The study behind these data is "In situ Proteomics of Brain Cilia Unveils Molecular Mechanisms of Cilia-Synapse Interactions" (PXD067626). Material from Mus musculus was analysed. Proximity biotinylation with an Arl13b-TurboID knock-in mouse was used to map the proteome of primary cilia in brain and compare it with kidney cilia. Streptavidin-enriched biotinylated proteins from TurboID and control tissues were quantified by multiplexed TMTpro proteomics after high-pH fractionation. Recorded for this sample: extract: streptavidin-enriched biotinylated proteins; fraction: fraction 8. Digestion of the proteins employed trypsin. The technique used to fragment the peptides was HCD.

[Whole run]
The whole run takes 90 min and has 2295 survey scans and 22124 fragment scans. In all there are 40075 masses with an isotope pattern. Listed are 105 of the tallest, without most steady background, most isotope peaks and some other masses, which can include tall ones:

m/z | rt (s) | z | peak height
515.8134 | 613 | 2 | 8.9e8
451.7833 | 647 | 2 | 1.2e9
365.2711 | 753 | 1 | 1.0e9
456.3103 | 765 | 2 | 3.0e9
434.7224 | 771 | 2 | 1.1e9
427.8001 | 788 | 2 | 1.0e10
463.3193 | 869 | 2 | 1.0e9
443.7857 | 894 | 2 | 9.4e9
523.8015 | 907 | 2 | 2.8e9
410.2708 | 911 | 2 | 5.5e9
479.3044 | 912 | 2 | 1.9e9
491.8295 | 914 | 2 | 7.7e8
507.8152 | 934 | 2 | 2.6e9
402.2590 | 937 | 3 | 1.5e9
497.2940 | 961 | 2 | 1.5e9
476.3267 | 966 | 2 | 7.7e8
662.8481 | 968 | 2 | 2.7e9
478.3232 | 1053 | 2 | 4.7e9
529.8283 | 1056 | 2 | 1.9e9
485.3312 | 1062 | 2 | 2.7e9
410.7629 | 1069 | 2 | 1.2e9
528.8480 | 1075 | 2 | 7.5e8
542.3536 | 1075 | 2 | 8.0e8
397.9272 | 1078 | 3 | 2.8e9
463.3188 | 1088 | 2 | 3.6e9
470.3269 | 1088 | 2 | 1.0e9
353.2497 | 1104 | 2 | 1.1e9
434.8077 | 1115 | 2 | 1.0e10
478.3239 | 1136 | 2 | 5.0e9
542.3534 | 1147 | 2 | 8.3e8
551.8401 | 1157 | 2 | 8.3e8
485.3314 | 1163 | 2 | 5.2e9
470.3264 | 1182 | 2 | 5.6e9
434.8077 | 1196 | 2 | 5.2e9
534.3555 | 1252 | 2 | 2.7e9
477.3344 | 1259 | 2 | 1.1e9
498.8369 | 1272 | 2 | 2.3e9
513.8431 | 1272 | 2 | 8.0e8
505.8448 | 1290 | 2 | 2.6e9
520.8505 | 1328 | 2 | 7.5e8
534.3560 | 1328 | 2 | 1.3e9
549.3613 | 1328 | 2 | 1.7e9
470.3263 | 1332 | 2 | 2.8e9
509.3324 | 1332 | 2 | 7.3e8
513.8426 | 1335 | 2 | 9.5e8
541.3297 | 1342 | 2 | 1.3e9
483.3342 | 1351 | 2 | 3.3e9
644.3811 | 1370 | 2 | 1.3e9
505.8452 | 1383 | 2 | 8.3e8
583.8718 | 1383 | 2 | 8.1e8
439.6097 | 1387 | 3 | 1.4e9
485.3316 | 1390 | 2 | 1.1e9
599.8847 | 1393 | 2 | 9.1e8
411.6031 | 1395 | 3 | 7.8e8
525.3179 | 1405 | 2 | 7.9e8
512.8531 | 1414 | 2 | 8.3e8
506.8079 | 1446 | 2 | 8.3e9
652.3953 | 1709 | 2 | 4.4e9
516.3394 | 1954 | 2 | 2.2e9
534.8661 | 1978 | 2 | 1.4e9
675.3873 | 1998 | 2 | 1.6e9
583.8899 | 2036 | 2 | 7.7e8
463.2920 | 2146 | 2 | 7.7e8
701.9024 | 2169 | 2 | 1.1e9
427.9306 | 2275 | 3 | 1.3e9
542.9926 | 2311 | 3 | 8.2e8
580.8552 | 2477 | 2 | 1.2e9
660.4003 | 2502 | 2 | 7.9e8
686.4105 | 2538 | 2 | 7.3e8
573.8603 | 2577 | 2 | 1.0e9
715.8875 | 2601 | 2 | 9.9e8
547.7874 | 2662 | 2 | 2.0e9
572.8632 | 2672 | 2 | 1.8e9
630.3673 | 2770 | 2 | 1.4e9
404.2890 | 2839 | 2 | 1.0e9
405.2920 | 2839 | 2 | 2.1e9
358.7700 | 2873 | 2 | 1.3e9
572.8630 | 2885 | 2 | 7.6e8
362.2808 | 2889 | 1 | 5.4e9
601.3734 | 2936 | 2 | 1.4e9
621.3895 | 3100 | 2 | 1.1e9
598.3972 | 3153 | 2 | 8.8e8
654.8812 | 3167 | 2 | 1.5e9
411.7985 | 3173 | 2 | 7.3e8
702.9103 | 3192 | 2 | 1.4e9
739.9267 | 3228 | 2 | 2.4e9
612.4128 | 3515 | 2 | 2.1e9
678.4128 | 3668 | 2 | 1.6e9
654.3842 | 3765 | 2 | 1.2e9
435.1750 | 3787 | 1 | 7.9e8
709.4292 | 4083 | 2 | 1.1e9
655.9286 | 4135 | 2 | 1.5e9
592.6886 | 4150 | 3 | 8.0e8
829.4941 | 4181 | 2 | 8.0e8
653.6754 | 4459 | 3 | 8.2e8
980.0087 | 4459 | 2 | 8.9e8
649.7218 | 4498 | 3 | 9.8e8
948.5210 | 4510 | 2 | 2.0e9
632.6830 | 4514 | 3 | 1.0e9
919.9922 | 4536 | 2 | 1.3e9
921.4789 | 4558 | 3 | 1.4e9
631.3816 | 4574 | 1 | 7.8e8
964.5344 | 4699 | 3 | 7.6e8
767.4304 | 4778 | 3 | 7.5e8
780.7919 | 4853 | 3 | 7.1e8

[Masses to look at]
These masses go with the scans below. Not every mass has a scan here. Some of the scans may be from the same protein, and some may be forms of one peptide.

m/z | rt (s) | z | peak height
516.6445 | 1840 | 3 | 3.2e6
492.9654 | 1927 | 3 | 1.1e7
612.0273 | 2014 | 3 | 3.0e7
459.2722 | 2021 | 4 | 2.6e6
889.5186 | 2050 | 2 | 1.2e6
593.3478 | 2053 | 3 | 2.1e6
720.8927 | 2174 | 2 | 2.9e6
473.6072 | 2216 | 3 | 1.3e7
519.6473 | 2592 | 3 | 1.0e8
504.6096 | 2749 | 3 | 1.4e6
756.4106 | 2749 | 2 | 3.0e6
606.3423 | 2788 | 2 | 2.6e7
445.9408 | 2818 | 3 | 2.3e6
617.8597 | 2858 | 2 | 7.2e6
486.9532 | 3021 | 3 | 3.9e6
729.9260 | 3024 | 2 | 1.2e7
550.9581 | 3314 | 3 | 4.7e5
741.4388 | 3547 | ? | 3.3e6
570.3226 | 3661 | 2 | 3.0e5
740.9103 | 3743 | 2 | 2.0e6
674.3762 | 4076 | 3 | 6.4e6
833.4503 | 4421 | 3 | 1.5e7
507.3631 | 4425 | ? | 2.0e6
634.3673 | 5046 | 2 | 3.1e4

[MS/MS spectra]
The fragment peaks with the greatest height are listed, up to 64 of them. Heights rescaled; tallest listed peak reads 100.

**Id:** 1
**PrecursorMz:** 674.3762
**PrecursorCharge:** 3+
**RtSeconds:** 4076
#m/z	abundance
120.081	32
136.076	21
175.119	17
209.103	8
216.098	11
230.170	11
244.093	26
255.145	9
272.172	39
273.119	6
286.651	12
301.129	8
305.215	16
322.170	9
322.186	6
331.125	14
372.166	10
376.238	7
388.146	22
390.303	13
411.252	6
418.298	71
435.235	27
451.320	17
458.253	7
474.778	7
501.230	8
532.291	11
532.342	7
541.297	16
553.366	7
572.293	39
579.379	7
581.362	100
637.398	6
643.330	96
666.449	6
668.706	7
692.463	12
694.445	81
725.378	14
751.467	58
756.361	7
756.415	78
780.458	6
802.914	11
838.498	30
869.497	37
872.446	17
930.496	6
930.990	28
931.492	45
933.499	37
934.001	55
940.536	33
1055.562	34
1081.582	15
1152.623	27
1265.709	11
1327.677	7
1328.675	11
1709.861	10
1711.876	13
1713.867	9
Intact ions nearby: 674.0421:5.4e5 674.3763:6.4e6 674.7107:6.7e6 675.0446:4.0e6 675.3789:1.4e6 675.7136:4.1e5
Labelled peaks:
175.119: y1 +R
272.172: y2 +P
435.235: y3 +Y
572.293: y4 +H
286.651: y4(2+)
643.330: y5 +A
322.170: y5(2+)
756.415: y6 +I
869.497: y7 +L
940.536: y8 +A
1055.562: y9 +D
1327.677: y12 +GSQ
418.298: b1 +[TMTpro]-I
581.362: b2 +Y
694.445: b3 +I
751.467: b4 +G
838.498: b5 +S
1081.582: b7 +QD
1152.623: b8 +A
1265.709: b9 +L
255.145: y2-17
390.303: a1
553.366: a2
666.449: a3
668.706: parent-17(3+)
209.103: internal AH
216.098: internal SQ
244.093: internal QD
273.119: internal GSQ
301.129: internal HY
322.186: internal IAH
331.125: internal SQD
372.166: internal AHY
388.146: internal GSQD
136.076: imm(Y)
305.215: cleaved tag
Peptide: [TMTpro]-IYIGSQDALIAHYPR (99%)

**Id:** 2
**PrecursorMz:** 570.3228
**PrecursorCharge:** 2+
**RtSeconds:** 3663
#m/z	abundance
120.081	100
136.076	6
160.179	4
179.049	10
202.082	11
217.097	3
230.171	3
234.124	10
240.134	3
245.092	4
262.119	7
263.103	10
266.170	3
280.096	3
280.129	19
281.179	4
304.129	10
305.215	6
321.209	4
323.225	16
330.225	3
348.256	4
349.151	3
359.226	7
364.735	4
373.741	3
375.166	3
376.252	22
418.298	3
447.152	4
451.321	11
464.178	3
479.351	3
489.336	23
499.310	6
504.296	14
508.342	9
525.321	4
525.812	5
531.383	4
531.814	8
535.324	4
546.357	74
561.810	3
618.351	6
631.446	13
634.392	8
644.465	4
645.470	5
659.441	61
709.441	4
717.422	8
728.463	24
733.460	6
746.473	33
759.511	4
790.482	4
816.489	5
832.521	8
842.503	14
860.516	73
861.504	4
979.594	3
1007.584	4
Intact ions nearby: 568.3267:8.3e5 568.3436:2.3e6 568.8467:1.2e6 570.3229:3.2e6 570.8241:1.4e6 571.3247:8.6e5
Labelled peaks:
280.129: y2 +FN
376.252: b1 +[TMTpro]-A
489.336: b2 +L
546.357: b3 +G
659.441: b4 +L
746.473: b5 +S
860.516: b6 +N
1007.584: b7 +F
262.119: y2-18
263.103: y2-17
464.178: y4-17
728.463: b5-18
842.503: b6-18
348.256: a1
631.446: a4
832.521: a6
979.594: a7
561.810: parent-17(2+)
202.082: internal SN
349.151: internal SNF
120.081: imm(F)
305.215: cleaved tag
Peptide: [TMTpro]-ALGLSNFN (50%); [TMTpro]-ALGISNFN (50%)

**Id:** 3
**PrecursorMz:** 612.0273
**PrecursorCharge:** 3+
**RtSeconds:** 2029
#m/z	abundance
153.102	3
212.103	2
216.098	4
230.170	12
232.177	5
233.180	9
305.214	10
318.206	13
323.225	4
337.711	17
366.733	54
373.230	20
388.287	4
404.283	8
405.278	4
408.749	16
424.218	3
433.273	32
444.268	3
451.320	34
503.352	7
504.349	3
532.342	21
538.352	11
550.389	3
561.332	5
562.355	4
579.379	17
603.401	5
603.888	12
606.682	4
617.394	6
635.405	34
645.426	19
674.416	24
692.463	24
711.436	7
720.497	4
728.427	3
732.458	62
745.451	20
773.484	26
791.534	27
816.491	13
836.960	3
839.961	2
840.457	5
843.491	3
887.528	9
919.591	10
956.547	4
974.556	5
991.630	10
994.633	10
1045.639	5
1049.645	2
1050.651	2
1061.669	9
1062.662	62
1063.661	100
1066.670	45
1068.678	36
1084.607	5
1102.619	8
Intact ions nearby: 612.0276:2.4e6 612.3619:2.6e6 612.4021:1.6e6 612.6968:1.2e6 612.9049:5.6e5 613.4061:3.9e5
Labelled peaks:
451.320: y1 +K[TMTpro]
538.352: y2 +S
635.405: y3 +P
318.206: y3(2+)
732.458: y4 +P
366.733: y4(2+)
404.283: b1 +[TMTpro]-V
503.352: b2 +V
617.394: b3 +N
674.416: b4 +G
745.451: b5 +A
816.491: b6 +A
887.528: b7 +A
974.556: b8 +S
1102.619: b9 +Q
843.491: y5-17
728.427: b5-17
956.547: b8-18
1084.607: b9-18
305.214: cleaved tag
Peptide: [TMTpro]-VVNGAAASQPPSK[TMTpro] (99%)

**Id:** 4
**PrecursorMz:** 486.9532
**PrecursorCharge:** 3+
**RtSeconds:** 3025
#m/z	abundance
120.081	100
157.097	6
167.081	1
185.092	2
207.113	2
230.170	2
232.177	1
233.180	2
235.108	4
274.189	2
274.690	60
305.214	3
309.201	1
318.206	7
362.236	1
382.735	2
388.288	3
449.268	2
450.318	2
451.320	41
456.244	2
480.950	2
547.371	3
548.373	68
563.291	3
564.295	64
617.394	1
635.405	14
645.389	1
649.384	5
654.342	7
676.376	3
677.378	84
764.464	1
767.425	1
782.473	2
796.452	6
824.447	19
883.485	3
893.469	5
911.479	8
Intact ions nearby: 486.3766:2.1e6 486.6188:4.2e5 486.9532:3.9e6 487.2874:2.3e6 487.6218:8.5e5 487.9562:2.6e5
Labelled peaks:
451.320: y1 +K[TMTpro]
548.373: y2 +P
274.690: y2(2+)
635.405: y3 +S
318.206: y3(2+)
782.473: y4 +F
362.236: b1 +[TMTpro]-G
449.268: b2 +S
564.295: b3 +D
677.378: b4 +L
824.447: b5 +F
911.479: b6 +S
617.394: y3-18
309.201: y3-18(2+)
764.464: y4-18
382.735: y4-18(2+)
893.469: b6-18
649.384: a4
796.452: a5
883.485: a6
480.950: parent-18(3+)
157.097: internal SP-28
167.081: internal SP-18
185.092: internal SP
207.113: internal FS-28
235.108: internal FS
120.081: imm(F)
305.214: cleaved tag
Peptide: [TMTpro]-GSDLFSPK[TMTpro] (99%)

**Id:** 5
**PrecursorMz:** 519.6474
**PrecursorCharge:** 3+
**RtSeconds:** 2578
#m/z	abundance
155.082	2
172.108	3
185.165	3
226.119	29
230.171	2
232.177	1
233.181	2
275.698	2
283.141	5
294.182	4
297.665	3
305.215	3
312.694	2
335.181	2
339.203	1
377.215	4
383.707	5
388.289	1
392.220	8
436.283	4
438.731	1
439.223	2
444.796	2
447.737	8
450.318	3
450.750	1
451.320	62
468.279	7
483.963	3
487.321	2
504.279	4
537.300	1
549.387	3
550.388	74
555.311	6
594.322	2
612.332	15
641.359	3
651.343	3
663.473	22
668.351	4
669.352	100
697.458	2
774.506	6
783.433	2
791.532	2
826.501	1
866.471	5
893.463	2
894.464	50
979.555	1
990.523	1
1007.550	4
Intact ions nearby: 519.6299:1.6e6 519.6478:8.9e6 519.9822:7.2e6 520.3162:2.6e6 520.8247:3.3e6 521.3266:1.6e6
Labelled peaks:
451.320: y1 +K[TMTpro]
550.388: y2 +V
275.698: y2(2+)
663.473: y3 +I
791.532: y4 +Q
444.796: y5(2+) +P
468.279: b1 +[TMTpro]-Y
555.311: b2 +S
612.332: b3 +G
669.352: b4 +G
894.464: b6 +PQ
1007.550: b7 +I
774.506: y4-17
436.283: y5-17(2+)
537.300: b2-18
594.322: b3-18
651.343: b4-18
990.523: b7-17
641.359: a4
866.471: a6
979.555: a7
155.082: internal GP
226.119: internal PQ
283.141: internal GPQ
339.203: internal PQI
305.215: cleaved tag
Peptide: [TMTpro]-YSGGPQIVK[TMTpro] (99%)

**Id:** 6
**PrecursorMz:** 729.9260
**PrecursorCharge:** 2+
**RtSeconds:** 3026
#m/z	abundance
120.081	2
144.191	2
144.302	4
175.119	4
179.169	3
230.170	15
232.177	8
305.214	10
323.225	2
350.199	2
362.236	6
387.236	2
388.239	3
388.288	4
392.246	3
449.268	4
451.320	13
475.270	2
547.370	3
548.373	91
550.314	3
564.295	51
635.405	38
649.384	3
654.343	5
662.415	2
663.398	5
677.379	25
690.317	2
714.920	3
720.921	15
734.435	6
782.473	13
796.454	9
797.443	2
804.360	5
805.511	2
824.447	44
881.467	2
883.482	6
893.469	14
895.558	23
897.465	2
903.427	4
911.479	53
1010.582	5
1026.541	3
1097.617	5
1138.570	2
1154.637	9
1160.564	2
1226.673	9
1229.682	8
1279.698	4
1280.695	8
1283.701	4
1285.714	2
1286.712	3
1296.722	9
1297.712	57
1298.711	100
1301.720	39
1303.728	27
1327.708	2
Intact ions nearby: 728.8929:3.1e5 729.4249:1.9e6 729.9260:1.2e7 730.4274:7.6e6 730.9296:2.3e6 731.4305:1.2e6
The same neutral mass as scan 4, in a different charge state and at about the same time. Recurring here: that scan's b3, b4, b5, b6, y1, y2, y3 and y4.
Labelled peaks:
451.320: y1 +K[TMTpro]
548.373: y2 +P
635.405: y3 +S
782.473: y4 +F
895.558: y5 +L
1010.582: y6 +D
1097.617: y7 +S
362.236: b1 +[TMTpro]-G
449.268: b2 +S
564.295: b3 +D
677.379: b4 +L
824.447: b5 +F
911.479: b6 +S
893.469: b6-18
649.384: a4
796.454: a5
883.482: a6
720.921: parent-18(2+)
120.081: imm(F)
305.214: cleaved tag
Peptide: [TMTpro]-GSDLFSPK[TMTpro] (99%)

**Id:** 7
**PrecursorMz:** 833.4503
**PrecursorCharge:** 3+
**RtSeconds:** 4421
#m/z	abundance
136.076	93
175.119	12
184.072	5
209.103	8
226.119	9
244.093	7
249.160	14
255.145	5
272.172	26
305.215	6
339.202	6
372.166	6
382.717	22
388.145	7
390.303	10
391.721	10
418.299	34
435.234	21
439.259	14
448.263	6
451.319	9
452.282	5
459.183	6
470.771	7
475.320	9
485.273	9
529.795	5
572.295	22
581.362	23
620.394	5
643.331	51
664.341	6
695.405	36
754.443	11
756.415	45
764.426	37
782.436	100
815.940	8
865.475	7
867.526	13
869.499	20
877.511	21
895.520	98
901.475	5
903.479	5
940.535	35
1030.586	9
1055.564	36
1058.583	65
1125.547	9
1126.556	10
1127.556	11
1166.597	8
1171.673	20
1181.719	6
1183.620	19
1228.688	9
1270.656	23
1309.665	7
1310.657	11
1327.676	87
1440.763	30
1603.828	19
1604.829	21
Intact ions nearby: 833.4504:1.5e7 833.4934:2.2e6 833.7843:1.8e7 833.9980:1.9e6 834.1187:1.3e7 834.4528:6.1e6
Relative to scan 1, the neutral mass is about 477.22 Da heavier. The peaks in common include scan 1's y3, y4, y5, y6, y7, y8, y9 and y12. Moved by the same mass: scan 1's b3 to 1171.673 (b7 here), b4 to 1228.688 (b8 here).
Labelled peaks:
175.119: y1 +R
272.172: y2 +P
435.234: y3 +Y
572.295: y4 +H
643.331: y5 +A
756.415: y6 +I
869.499: y7 +L
940.535: y8 +A
470.771: y8(2+)
1055.564: y9 +D
1183.620: y10 +Q
1270.656: y11 +S
1327.676: y12 +G
664.341: y12(2+)
1440.763: y13 +I
1603.828: y14 +Y
418.299: b1 +[TMTpro]-I
581.362: b2 +Y
695.405: b3 +N
782.436: b4 +S
895.520: b5 +I
1058.583: b6 +Y
1171.673: b7 +I
1228.688: b8 +G
255.145: y2-17
1166.597: y10-17
1309.665: y12-18
1310.657: y12-17
764.426: b4-18
877.511: b5-18
390.303: a1
754.443: a4
867.526: a5
1030.586: a6
209.103: internal AH
244.093: internal QD
372.166: internal AHY
388.145: internal GSQD
136.076: imm(Y)
305.215: cleaved tag
1604.829: y14+i
Peptide: [TMTpro]-IYNSIYIGSQDALIAHYPR (99%)

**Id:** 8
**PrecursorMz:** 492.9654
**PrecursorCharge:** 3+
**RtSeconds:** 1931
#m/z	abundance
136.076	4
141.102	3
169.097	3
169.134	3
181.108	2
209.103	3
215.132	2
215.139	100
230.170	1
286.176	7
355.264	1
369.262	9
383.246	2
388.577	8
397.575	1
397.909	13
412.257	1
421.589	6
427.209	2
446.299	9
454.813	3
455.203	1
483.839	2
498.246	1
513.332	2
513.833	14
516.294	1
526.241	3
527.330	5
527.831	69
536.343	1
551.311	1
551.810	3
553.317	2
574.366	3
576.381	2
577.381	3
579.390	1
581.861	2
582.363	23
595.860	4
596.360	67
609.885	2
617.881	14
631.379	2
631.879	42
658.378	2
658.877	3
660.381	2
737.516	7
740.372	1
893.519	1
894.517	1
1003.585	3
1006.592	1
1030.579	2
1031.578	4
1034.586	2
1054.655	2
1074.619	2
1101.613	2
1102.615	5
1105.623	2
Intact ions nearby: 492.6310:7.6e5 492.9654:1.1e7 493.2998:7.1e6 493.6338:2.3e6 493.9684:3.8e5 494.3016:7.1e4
Labelled peaks:
215.139: y2 +PV
286.176: y3 +A
740.372: y7
737.516: b1 +[TMTpro]-K[TMTpro]
369.262: b1(2+)
446.299: b3(2+) +PG
1054.655: b4 +Y
527.831: b4(2+)
596.360: b5(2+) +H
631.879: b6(2+) +A
141.102: internal AP-28
169.097: internal AP
181.108: internal HA-28
209.103: internal HA
455.203: internal PGYH
526.241: internal PGYHA
136.076: imm(Y)
Peptide: [TMTpro]-K[TMTpro]PGYHAPV (95%)

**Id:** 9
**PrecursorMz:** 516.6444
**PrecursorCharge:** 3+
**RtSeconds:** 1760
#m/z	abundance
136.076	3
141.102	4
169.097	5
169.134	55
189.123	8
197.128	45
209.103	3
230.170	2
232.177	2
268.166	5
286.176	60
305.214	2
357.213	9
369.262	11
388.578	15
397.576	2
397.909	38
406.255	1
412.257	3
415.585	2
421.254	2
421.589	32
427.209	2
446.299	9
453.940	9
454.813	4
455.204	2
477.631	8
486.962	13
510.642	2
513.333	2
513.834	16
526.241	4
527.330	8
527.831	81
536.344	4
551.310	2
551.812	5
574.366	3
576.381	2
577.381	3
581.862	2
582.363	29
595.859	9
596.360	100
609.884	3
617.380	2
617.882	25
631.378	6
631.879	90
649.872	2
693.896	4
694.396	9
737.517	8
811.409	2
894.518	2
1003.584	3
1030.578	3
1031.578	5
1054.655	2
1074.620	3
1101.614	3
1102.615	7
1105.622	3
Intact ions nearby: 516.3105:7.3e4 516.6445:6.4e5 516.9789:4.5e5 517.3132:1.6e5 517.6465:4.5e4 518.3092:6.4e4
Compared with scan 8, the neutral mass is about 71.04 Da heavier. The peaks in common include scan 8's b1, b1(2+), b3(2+), b4, b4(2+), b5(2+) and b6(2+). Shifted by that mass: that scan's y2 to 286.176 (y3 here), y3 to 357.213 (y4 here), y7 to 811.409 (y8 here).
Labelled peaks:
189.123: y2 +VA
286.176: y3 +P
357.213: y4 +A
811.409: y8
737.517: b1 +[TMTpro]-K[TMTpro]
369.262: b1(2+)
446.299: b3(2+) +PG
1054.655: b4 +Y
527.831: b4(2+)
596.360: b5(2+) +H
631.879: b6(2+) +A
268.166: y3-18
510.642: parent-18(3+)
141.102: internal AP-28
169.097: internal AP
169.134: internal PV-28
197.128: internal PV
209.103: internal HA
455.204: internal PGYH
526.241: internal PGYHA
136.076: imm(Y)
305.214: cleaved tag
Peptide: [TMTpro]-K[TMTpro]PGYHAPVA (99%)

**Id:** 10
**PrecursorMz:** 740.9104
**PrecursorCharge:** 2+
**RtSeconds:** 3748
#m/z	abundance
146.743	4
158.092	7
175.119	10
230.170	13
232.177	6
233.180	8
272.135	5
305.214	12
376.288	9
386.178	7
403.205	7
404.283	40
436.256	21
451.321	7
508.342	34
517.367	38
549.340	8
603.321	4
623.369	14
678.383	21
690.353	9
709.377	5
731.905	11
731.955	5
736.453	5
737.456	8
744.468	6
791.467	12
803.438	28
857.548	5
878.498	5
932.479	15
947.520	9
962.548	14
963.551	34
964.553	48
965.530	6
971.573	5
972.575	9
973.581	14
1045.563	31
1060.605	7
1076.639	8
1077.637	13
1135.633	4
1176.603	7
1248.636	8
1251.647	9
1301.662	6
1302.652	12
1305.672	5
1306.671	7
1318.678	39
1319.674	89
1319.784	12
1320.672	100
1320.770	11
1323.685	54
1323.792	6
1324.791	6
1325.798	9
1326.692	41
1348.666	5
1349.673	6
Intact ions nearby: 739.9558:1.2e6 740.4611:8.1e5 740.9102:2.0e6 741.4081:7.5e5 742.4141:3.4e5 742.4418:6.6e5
Labelled peaks:
175.119: y1 +R
403.205: y5
603.321: y7 +SI
690.353: y8 +S
803.438: y9 +L
932.479: y10 +E
1045.563: y11 +L
436.256: b1 +[TMTpro]-M
549.340: b2 +L
678.383: b3 +E
791.467: b4 +L
878.498: b5 +S
965.530: b6 +S
1135.633: b8 +IG
158.092: y1-17
272.135: y3-17
386.178: y5-17
947.520: b6-18
1060.605: b7-18
731.905: parent-18(2+)
305.214: cleaved tag
Peptide: [TMTpro]-MLELSSIGGGGR (99%)

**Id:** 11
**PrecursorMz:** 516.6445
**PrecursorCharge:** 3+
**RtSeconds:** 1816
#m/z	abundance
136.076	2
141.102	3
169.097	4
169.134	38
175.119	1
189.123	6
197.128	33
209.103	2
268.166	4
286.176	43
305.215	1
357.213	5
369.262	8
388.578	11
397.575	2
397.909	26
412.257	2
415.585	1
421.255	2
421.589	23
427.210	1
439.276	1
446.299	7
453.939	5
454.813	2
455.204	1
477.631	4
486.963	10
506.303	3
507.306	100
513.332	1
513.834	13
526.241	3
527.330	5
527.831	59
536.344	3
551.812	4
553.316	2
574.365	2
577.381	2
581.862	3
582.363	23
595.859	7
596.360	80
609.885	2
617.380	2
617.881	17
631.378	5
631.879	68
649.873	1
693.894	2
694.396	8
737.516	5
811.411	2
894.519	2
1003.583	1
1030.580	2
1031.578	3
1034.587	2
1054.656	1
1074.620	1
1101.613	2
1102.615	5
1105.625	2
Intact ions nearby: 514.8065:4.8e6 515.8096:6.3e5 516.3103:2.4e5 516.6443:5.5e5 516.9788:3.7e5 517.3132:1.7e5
The same precursor as scan 9. Shared peaks include scan 9's b4, b4(2+), b5(2+), b6(2+), y2, y3, y4 and y8.
Labelled peaks:
189.123: y2 +VA
286.176: y3 +P
357.213: y4 +A
811.411: y8
737.516: b1 +[TMTpro]-K[TMTpro]
369.262: b1(2+)
446.299: b3(2+) +PG
1054.656: b4 +Y
527.831: b4(2+)
596.360: b5(2+) +H
631.879: b6(2+) +A
268.166: y3-18
141.102: internal AP-28
169.097: internal AP
169.134: internal PV-28
197.128: internal PV
209.103: internal HA
455.204: internal PGYH
526.241: internal PGYHA
136.076: imm(Y)
305.215: cleaved tag
Peptide: [TMTpro]-K[TMTpro]PGYHAPVA (99%)

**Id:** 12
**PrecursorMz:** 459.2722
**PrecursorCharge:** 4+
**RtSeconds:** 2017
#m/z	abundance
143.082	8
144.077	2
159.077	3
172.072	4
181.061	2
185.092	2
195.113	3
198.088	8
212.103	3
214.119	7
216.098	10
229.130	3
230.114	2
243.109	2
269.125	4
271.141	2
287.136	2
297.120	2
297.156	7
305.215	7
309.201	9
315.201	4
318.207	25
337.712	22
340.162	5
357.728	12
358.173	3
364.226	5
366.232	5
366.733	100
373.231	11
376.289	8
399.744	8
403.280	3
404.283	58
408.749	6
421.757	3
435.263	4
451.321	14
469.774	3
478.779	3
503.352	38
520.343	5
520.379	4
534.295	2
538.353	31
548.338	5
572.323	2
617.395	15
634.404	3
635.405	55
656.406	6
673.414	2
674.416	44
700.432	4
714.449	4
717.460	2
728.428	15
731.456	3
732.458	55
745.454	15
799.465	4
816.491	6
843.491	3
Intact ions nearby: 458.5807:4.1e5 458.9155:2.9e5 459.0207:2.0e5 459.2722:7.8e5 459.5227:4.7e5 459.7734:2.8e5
Same neutral mass as scan 3, in a different charge state and at about the same time. Recurring here: scan 3's b5, b6, y1, y2, y3, y3(2+), y4 and y4(2+).
Labelled peaks:
451.321: y1 +K[TMTpro]
538.353: y2 +S
635.405: y3 +P
318.207: y3(2+)
732.458: y4 +P
366.733: y4(2+)
404.283: b1 +[TMTpro]-V
503.352: b2 +V
617.395: b3 +N
674.416: b4 +G
745.454: b5 +A
816.491: b6 +A
520.343: y2-18
309.201: y3-18(2+)
714.449: y4-18
357.728: y4-18(2+)
843.491: y5-17
421.757: y5-18(2+)
572.323: y9-17(2+)
656.406: b4-18
728.428: b5-17
799.465: b6-17
376.289: a1
717.460: a5
143.082: internal AA
144.077: internal NG-28
159.077: internal AS
172.072: internal NG
185.092: internal PS
195.113: internal PP
198.088: internal SQ-18
212.103: internal AAS-18
214.119: internal VN
216.098: internal SQ
230.114: internal AAS
243.109: internal NGA
269.125: internal ASQ-18
271.141: internal VNG
287.136: internal ASQ
358.173: internal AASQ
305.215: cleaved tag
Peptide: [TMTpro]-VVNGAAASQPPSK[TMTpro] (99%)

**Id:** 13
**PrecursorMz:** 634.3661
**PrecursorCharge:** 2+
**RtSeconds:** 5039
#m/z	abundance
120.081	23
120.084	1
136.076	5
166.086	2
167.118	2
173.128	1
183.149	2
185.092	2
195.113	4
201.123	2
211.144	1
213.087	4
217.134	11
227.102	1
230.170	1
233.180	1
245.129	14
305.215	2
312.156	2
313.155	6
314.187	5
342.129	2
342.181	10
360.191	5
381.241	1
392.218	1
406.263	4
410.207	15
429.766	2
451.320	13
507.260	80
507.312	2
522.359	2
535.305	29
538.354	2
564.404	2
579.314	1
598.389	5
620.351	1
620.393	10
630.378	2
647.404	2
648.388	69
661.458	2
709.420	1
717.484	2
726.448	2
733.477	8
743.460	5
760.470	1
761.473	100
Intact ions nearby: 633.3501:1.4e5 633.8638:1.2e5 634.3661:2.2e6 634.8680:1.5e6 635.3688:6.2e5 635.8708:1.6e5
Labelled peaks:
166.086: y1 +F
313.155: y2 +F
410.207: y3 +P
507.260: y4 +P
406.263: b1 +[TMTpro]-T
535.305: b2 +E
648.388: b3 +I
761.473: b4 +L
630.378: b3-18
743.460: b4-18
507.312: a2
620.393: a3
733.477: a4
167.118: internal PP-28
183.149: internal LP-28
195.113: internal PP
211.144: internal LP
217.134: internal PF-28
245.129: internal PF
342.181: internal PPF
120.081: imm(F)
305.215: cleaved tag
Peptide: [TMTpro]-TEILPPFF (99%)

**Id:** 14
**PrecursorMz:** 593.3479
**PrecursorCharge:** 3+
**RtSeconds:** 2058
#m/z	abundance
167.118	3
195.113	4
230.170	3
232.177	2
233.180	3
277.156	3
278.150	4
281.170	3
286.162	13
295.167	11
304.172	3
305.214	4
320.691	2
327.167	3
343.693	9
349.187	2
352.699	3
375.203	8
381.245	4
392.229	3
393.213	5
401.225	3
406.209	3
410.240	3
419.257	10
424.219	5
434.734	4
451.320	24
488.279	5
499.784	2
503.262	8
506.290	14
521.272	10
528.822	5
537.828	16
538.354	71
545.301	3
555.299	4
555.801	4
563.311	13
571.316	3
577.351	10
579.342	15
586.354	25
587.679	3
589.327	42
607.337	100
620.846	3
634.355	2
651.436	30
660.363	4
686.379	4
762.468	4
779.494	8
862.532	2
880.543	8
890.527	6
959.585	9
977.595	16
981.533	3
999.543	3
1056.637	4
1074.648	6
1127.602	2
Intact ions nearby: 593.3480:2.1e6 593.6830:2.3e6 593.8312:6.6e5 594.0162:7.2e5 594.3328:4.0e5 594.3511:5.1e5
Labelled peaks:
451.320: y1 +K[TMTpro]
538.354: y2 +S
651.436: y3 +L
779.494: y4 +Q
880.543: y5 +T
977.595: y6 +P
1074.648: y7 +P
537.828: y7(2+)
586.354: y8(2+) +P
419.257: b1 +[TMTpro]-N
506.290: b2 +S
607.337: b3 +T
999.543: b7
1127.602: b8 +Q
762.468: y4-17
381.245: y4-18(2+)
862.532: y5-18
959.585: y6-18
1056.637: y7-18
528.822: y7-18(2+)
577.351: y8-18(2+)
488.279: b2-18
589.327: b3-18
686.379: b4-18
981.533: b7-18
579.342: a3
167.118: internal PP-28
195.113: internal PP
327.167: internal PTQ
393.213: internal TPPP
424.219: internal PPTQ
521.272: internal PPPTQ
634.355: internal PPPTQL
305.214: cleaved tag
Peptide: [TMTpro]-NSTPPPTQLSK[TMTpro] (99%)

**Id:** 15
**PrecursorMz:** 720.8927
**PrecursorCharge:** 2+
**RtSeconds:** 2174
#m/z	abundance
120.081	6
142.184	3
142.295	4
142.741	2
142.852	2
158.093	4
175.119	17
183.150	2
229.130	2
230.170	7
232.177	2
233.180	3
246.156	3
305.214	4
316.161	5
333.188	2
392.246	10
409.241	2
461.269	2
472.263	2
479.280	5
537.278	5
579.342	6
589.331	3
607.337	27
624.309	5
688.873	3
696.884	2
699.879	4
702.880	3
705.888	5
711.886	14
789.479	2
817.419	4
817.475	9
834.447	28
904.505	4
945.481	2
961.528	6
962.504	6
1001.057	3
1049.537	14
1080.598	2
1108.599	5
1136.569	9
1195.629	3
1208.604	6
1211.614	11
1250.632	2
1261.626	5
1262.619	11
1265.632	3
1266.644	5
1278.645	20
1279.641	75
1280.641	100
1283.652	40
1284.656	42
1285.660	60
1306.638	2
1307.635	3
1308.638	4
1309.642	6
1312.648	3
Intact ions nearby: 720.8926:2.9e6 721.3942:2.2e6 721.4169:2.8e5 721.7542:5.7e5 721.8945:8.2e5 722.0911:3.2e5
Labelled peaks:
175.119: y1 +R
246.156: y2 +A
333.188: y3 +S
537.278: y5 +GF
624.309: y6 +S
834.447: y8 +PL
962.504: y9 +Q
1049.537: y10 +S
392.246: b1 +[TMTpro]-S
479.280: b2 +S
607.337: b3 +Q
817.475: b5 +PL
904.505: b6 +S
961.528: b7 +G
1108.599: b8 +F
1195.629: b9 +S
158.093: y1-17
229.130: y2-17
316.161: y3-17
817.419: y8-17
945.481: y9-17
461.269: b2-18
589.331: b3-18
579.342: a3
789.479: a5
1080.598: a8
711.886: parent-18(2+)
120.081: imm(F)
305.214: cleaved tag
Peptide: [TMTpro]-SSQPLSGFSAR (99%)

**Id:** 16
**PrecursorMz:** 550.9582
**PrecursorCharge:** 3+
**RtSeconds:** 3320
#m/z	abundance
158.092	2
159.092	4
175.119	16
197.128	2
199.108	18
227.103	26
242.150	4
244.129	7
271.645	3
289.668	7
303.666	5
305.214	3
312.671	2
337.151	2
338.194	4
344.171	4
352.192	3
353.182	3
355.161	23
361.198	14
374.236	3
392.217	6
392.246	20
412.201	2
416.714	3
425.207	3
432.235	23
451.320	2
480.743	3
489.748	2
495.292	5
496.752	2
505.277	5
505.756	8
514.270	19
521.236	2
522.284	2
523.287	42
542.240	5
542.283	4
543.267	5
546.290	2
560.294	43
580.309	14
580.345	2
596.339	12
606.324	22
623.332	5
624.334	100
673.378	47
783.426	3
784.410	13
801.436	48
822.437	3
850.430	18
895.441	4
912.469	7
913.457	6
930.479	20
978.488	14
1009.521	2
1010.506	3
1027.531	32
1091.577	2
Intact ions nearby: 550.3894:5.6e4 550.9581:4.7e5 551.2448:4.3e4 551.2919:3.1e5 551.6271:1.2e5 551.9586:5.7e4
Labelled peaks:
175.119: y1 +R
361.198: y2 +W
432.235: y3 +A
560.294: y4 +Q
673.378: y5 +L
801.436: y6 +Q
930.479: y7 +E
1027.531: y8 +P
514.270: y8(2+)
392.246: b1 +[TMTpro]-S
523.287: b2 +M
624.334: b3 +T
850.430: b5 +PE
978.488: b6 +Q
1091.577: b7 +L
158.092: y1-17
344.171: y2-17
542.283: y4-18
543.267: y4-17
784.410: y6-17
912.469: y7-18
913.457: y7-17
1009.521: y8-18
1010.506: y8-17
505.756: y8-17(2+)
505.277: b2-18
606.324: b3-18
495.292: a2
596.339: a3
822.437: a5
199.108: internal TP
227.103: internal PE
242.150: internal QL
337.151: internal PEQ-18
355.161: internal PEQ
159.092: imm(W)
305.214: cleaved tag
Peptide: [TMTpro]-SMTPEQLQAWR (99%)

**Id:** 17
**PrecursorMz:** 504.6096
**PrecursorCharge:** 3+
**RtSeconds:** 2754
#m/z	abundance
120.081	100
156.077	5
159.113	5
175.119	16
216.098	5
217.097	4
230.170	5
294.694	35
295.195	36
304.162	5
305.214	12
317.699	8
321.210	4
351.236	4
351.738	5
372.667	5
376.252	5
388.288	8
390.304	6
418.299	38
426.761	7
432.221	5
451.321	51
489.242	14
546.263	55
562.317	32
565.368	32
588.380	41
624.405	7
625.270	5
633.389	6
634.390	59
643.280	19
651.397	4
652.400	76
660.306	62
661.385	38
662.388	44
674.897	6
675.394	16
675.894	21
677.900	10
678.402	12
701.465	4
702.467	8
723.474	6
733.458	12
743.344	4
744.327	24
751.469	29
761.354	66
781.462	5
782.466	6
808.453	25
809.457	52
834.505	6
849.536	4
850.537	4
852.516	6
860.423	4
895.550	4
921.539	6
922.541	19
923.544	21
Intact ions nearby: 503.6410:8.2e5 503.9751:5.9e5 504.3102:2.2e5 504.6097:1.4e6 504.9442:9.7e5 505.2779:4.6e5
Labelled peaks:
175.119: y1 +R
304.162: y2 +E
432.221: y3 +Q
489.242: y4 +G
546.263: y5 +G
660.306: y6 +N
761.354: y7 +T
860.423: y8 +V
418.299: b1 +[TMTpro]-I
565.368: b2 +F
652.400: b3 +S
751.469: b4 +V
852.516: b5 +T
643.280: y6-17
743.344: y7-18
744.327: y7-17
372.667: y7-17(2+)
634.390: b3-18
733.458: b4-18
834.505: b5-18
390.304: a1
624.405: a3
723.474: a4
216.098: internal TN
120.081: imm(F)
305.214: cleaved tag
Peptide: [TMTpro]-IFSVTNGGQER (99%)

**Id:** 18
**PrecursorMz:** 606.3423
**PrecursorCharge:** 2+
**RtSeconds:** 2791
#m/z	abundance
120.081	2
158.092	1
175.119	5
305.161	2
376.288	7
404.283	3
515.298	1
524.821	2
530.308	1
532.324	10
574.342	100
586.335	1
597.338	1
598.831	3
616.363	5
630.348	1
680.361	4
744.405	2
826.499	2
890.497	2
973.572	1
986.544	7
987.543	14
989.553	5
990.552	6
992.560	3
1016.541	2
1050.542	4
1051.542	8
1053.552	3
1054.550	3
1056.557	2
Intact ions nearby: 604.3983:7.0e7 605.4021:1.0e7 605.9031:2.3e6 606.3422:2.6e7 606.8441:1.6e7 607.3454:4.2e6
Labelled peaks:
175.119: y1 +R
532.324: y4 +PLF
404.283: b1 +[TMTpro]-V
680.361: b3 +M[Oxidation]E
890.497: b5 +PL
158.092: y1-17
305.161: y2-17
515.298: y4-17
744.405: y6-64
616.363: b3-64
826.499: b5-64
973.572: b6-64
376.288: a1
574.342: parent-64(2+)
597.338: parent-18(2+)
120.081: imm(F)
Peptide: [TMTpro]-VM[Oxidation]EPLFR (99%)

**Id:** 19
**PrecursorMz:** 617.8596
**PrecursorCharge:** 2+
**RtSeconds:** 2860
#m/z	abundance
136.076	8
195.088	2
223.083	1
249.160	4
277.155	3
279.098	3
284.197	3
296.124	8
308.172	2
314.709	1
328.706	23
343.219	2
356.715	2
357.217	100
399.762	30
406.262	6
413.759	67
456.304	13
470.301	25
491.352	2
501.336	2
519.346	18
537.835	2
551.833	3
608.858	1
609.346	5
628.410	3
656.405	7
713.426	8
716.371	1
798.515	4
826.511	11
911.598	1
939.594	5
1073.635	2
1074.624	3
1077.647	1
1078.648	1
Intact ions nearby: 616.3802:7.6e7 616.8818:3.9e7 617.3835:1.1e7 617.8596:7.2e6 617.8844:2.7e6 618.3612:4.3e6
Labelled peaks:
296.124: y2 +YN
716.371: y6
406.262: b1 +[TMTpro]-T
519.346: b2 +I
656.405: b3 +H
713.426: b4 +G
357.217: b4(2+)
826.511: b5 +L
413.759: b5(2+)
939.594: b6 +I
470.301: b6(2+)
551.833: b7(2+) +Y
279.098: y2-17
501.336: b2-18
491.352: a2
628.410: a3
798.515: a5
911.598: a6
608.858: parent-18(2+)
609.346: parent-17(2+)
195.088: internal HG
249.160: internal IY-28
277.155: internal IY
284.197: internal GLI
308.172: internal IHG
136.076: imm(Y)
Peptide: [TMTpro]-TIHGLIYN (99%)

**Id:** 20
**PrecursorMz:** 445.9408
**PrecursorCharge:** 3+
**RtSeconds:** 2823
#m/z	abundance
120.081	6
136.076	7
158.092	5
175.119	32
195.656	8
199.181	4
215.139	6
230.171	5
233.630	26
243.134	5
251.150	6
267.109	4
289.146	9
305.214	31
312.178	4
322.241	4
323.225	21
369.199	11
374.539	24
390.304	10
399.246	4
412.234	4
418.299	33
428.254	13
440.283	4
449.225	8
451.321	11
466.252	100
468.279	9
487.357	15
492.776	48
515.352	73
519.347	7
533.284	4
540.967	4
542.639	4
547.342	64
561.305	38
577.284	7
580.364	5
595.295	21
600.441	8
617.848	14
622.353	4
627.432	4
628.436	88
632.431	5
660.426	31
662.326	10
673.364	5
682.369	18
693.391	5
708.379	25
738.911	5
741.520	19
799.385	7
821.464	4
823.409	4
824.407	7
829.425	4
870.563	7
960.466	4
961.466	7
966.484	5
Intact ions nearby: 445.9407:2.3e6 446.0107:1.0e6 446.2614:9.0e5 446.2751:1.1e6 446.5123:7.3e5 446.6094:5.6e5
Labelled peaks:
175.119: y1 +R
312.178: y2 +H
369.199: y3 +G
466.252: y4 +P
233.630: y4(2+)
595.295: y5 +E
708.379: y6 +L
821.464: y7 +L
515.352: b2 +[TMTpro]-PL
628.436: b3 +L
741.520: b4 +L
870.563: b5 +E
158.092: y1-17
449.225: y4-17
577.284: y5-18
289.146: y5-18(2+)
487.357: a2
600.441: a3
215.139: internal LE-28
243.134: internal LE
305.214: cleaved tag
Peptide: [TMTpro]-PLLLEPGHR (99%)

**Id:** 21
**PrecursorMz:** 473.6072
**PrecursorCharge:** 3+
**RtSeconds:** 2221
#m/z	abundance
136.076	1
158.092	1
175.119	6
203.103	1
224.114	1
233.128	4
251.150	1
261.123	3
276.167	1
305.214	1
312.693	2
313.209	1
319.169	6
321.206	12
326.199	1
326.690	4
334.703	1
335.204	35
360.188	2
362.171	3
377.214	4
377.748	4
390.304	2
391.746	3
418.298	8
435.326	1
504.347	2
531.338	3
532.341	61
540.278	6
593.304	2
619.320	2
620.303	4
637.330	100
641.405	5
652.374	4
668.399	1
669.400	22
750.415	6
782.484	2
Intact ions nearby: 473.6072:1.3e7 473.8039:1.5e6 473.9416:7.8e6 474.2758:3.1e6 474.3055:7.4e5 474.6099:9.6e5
Labelled peaks:
175.119: y1 +R
276.167: y2 +T
377.214: y3 +T
540.278: y4 +Y
637.330: y5 +P
319.169: y5(2+)
750.415: y6 +L
418.298: b1 +[TMTpro]-I
532.341: b2 +N
669.400: b3 +H
335.204: b3(2+)
782.484: b4 +L
391.746: b4(2+)
158.092: y1-17
360.188: y3-17
619.320: y5-18
620.303: y5-17
652.374: b3-17
326.199: b3-18(2+)
326.690: b3-17(2+)
390.304: a1
504.347: a2
641.405: a3
203.103: internal TT
233.128: internal PY-28
251.150: internal HL
261.123: internal PY
362.171: internal PYT
136.076: imm(Y)
305.214: cleaved tag
Peptide: [TMTpro]-INHLPYTTR (99%)

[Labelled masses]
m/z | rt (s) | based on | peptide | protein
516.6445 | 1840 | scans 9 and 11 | [TMTpro]-K[TMTpro]PGYHAPVA | Sf3b1
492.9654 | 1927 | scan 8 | [TMTpro]-K[TMTpro]PGYHAPV | Sf3b1
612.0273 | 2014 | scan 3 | [TMTpro]-VVNGAAASQPPSK[TMTpro] | Sf3b1
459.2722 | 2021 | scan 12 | [TMTpro]-VVNGAAASQPPSK[TMTpro] | Sf3b1
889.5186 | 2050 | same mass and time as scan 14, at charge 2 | [TMTpro]-NSTPPPTQLSK[TMTpro] | Ppp2r5d
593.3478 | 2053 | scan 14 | [TMTpro]-NSTPPPTQLSK[TMTpro] | Ppp2r5d
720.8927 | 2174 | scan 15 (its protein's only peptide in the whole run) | [TMTpro]-SSQPLSGFSAR | Mtmr7 (rests on one peptide)
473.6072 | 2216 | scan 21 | [TMTpro]-INHLPYTTR | Tmem177
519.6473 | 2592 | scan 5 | [TMTpro]-YSGGPQIVK[TMTpro] | Ppp2r5d
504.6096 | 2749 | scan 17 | [TMTpro]-IFSVTNGGQER | Maoa
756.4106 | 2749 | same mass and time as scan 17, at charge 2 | [TMTpro]-IFSVTNGGQER | Maoa
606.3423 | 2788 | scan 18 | [TMTpro]-VM[Oxidation]EPLFR | Ppp2r5d
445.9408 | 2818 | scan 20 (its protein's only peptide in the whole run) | [TMTpro]-PLLLEPGHR | Ttl (rests on one peptide)
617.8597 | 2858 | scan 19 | [TMTpro]-TIHGLIYN | Ppp2r5d
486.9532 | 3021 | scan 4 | [TMTpro]-GSDLFSPK[TMTpro] | Vps45
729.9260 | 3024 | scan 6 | [TMTpro]-GSDLFSPK[TMTpro] | Vps45
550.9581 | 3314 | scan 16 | [TMTpro]-SMTPEQLQAWR | Sf3b1
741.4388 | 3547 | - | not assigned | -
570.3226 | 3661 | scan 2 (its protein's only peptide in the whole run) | [TMTpro]-ALGLSNFN (I or L uncertain) | Akr1a1 (or a close relative) (rests on one peptide)
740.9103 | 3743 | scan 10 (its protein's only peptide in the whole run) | [TMTpro]-MLELSSIGGGGR | Caskin1 (rests on one peptide)
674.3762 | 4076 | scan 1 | [TMTpro]-IYIGSQDALIAHYPR | Sf3b1
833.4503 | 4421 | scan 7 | [TMTpro]-IYNSIYIGSQDALIAHYPR | Sf3b1
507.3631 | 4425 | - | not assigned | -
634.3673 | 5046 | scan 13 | [TMTpro]-TEILPPFF | Sf3b1

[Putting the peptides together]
- Scans 1, 3, 7, 8, 9, 11, 12, 13 and 16: 7 peptides of Splicing factor 3B subunit 1 (Sf3b1, Q99NB9). These scans cover residues 81-89, 183-195, 377-387, 808-815 and 1268-1286 of its 1304 residues.
- Scans 5, 14, 18 and 19: 4 peptides of Serine/threonine-protein phosphatase 2A 56 kDa regulatory subunit (Ppp2r5d, Q7TNL5). These scans cover residues 54-64, 67-75, 392-398 and 454-461 of its 595 residues.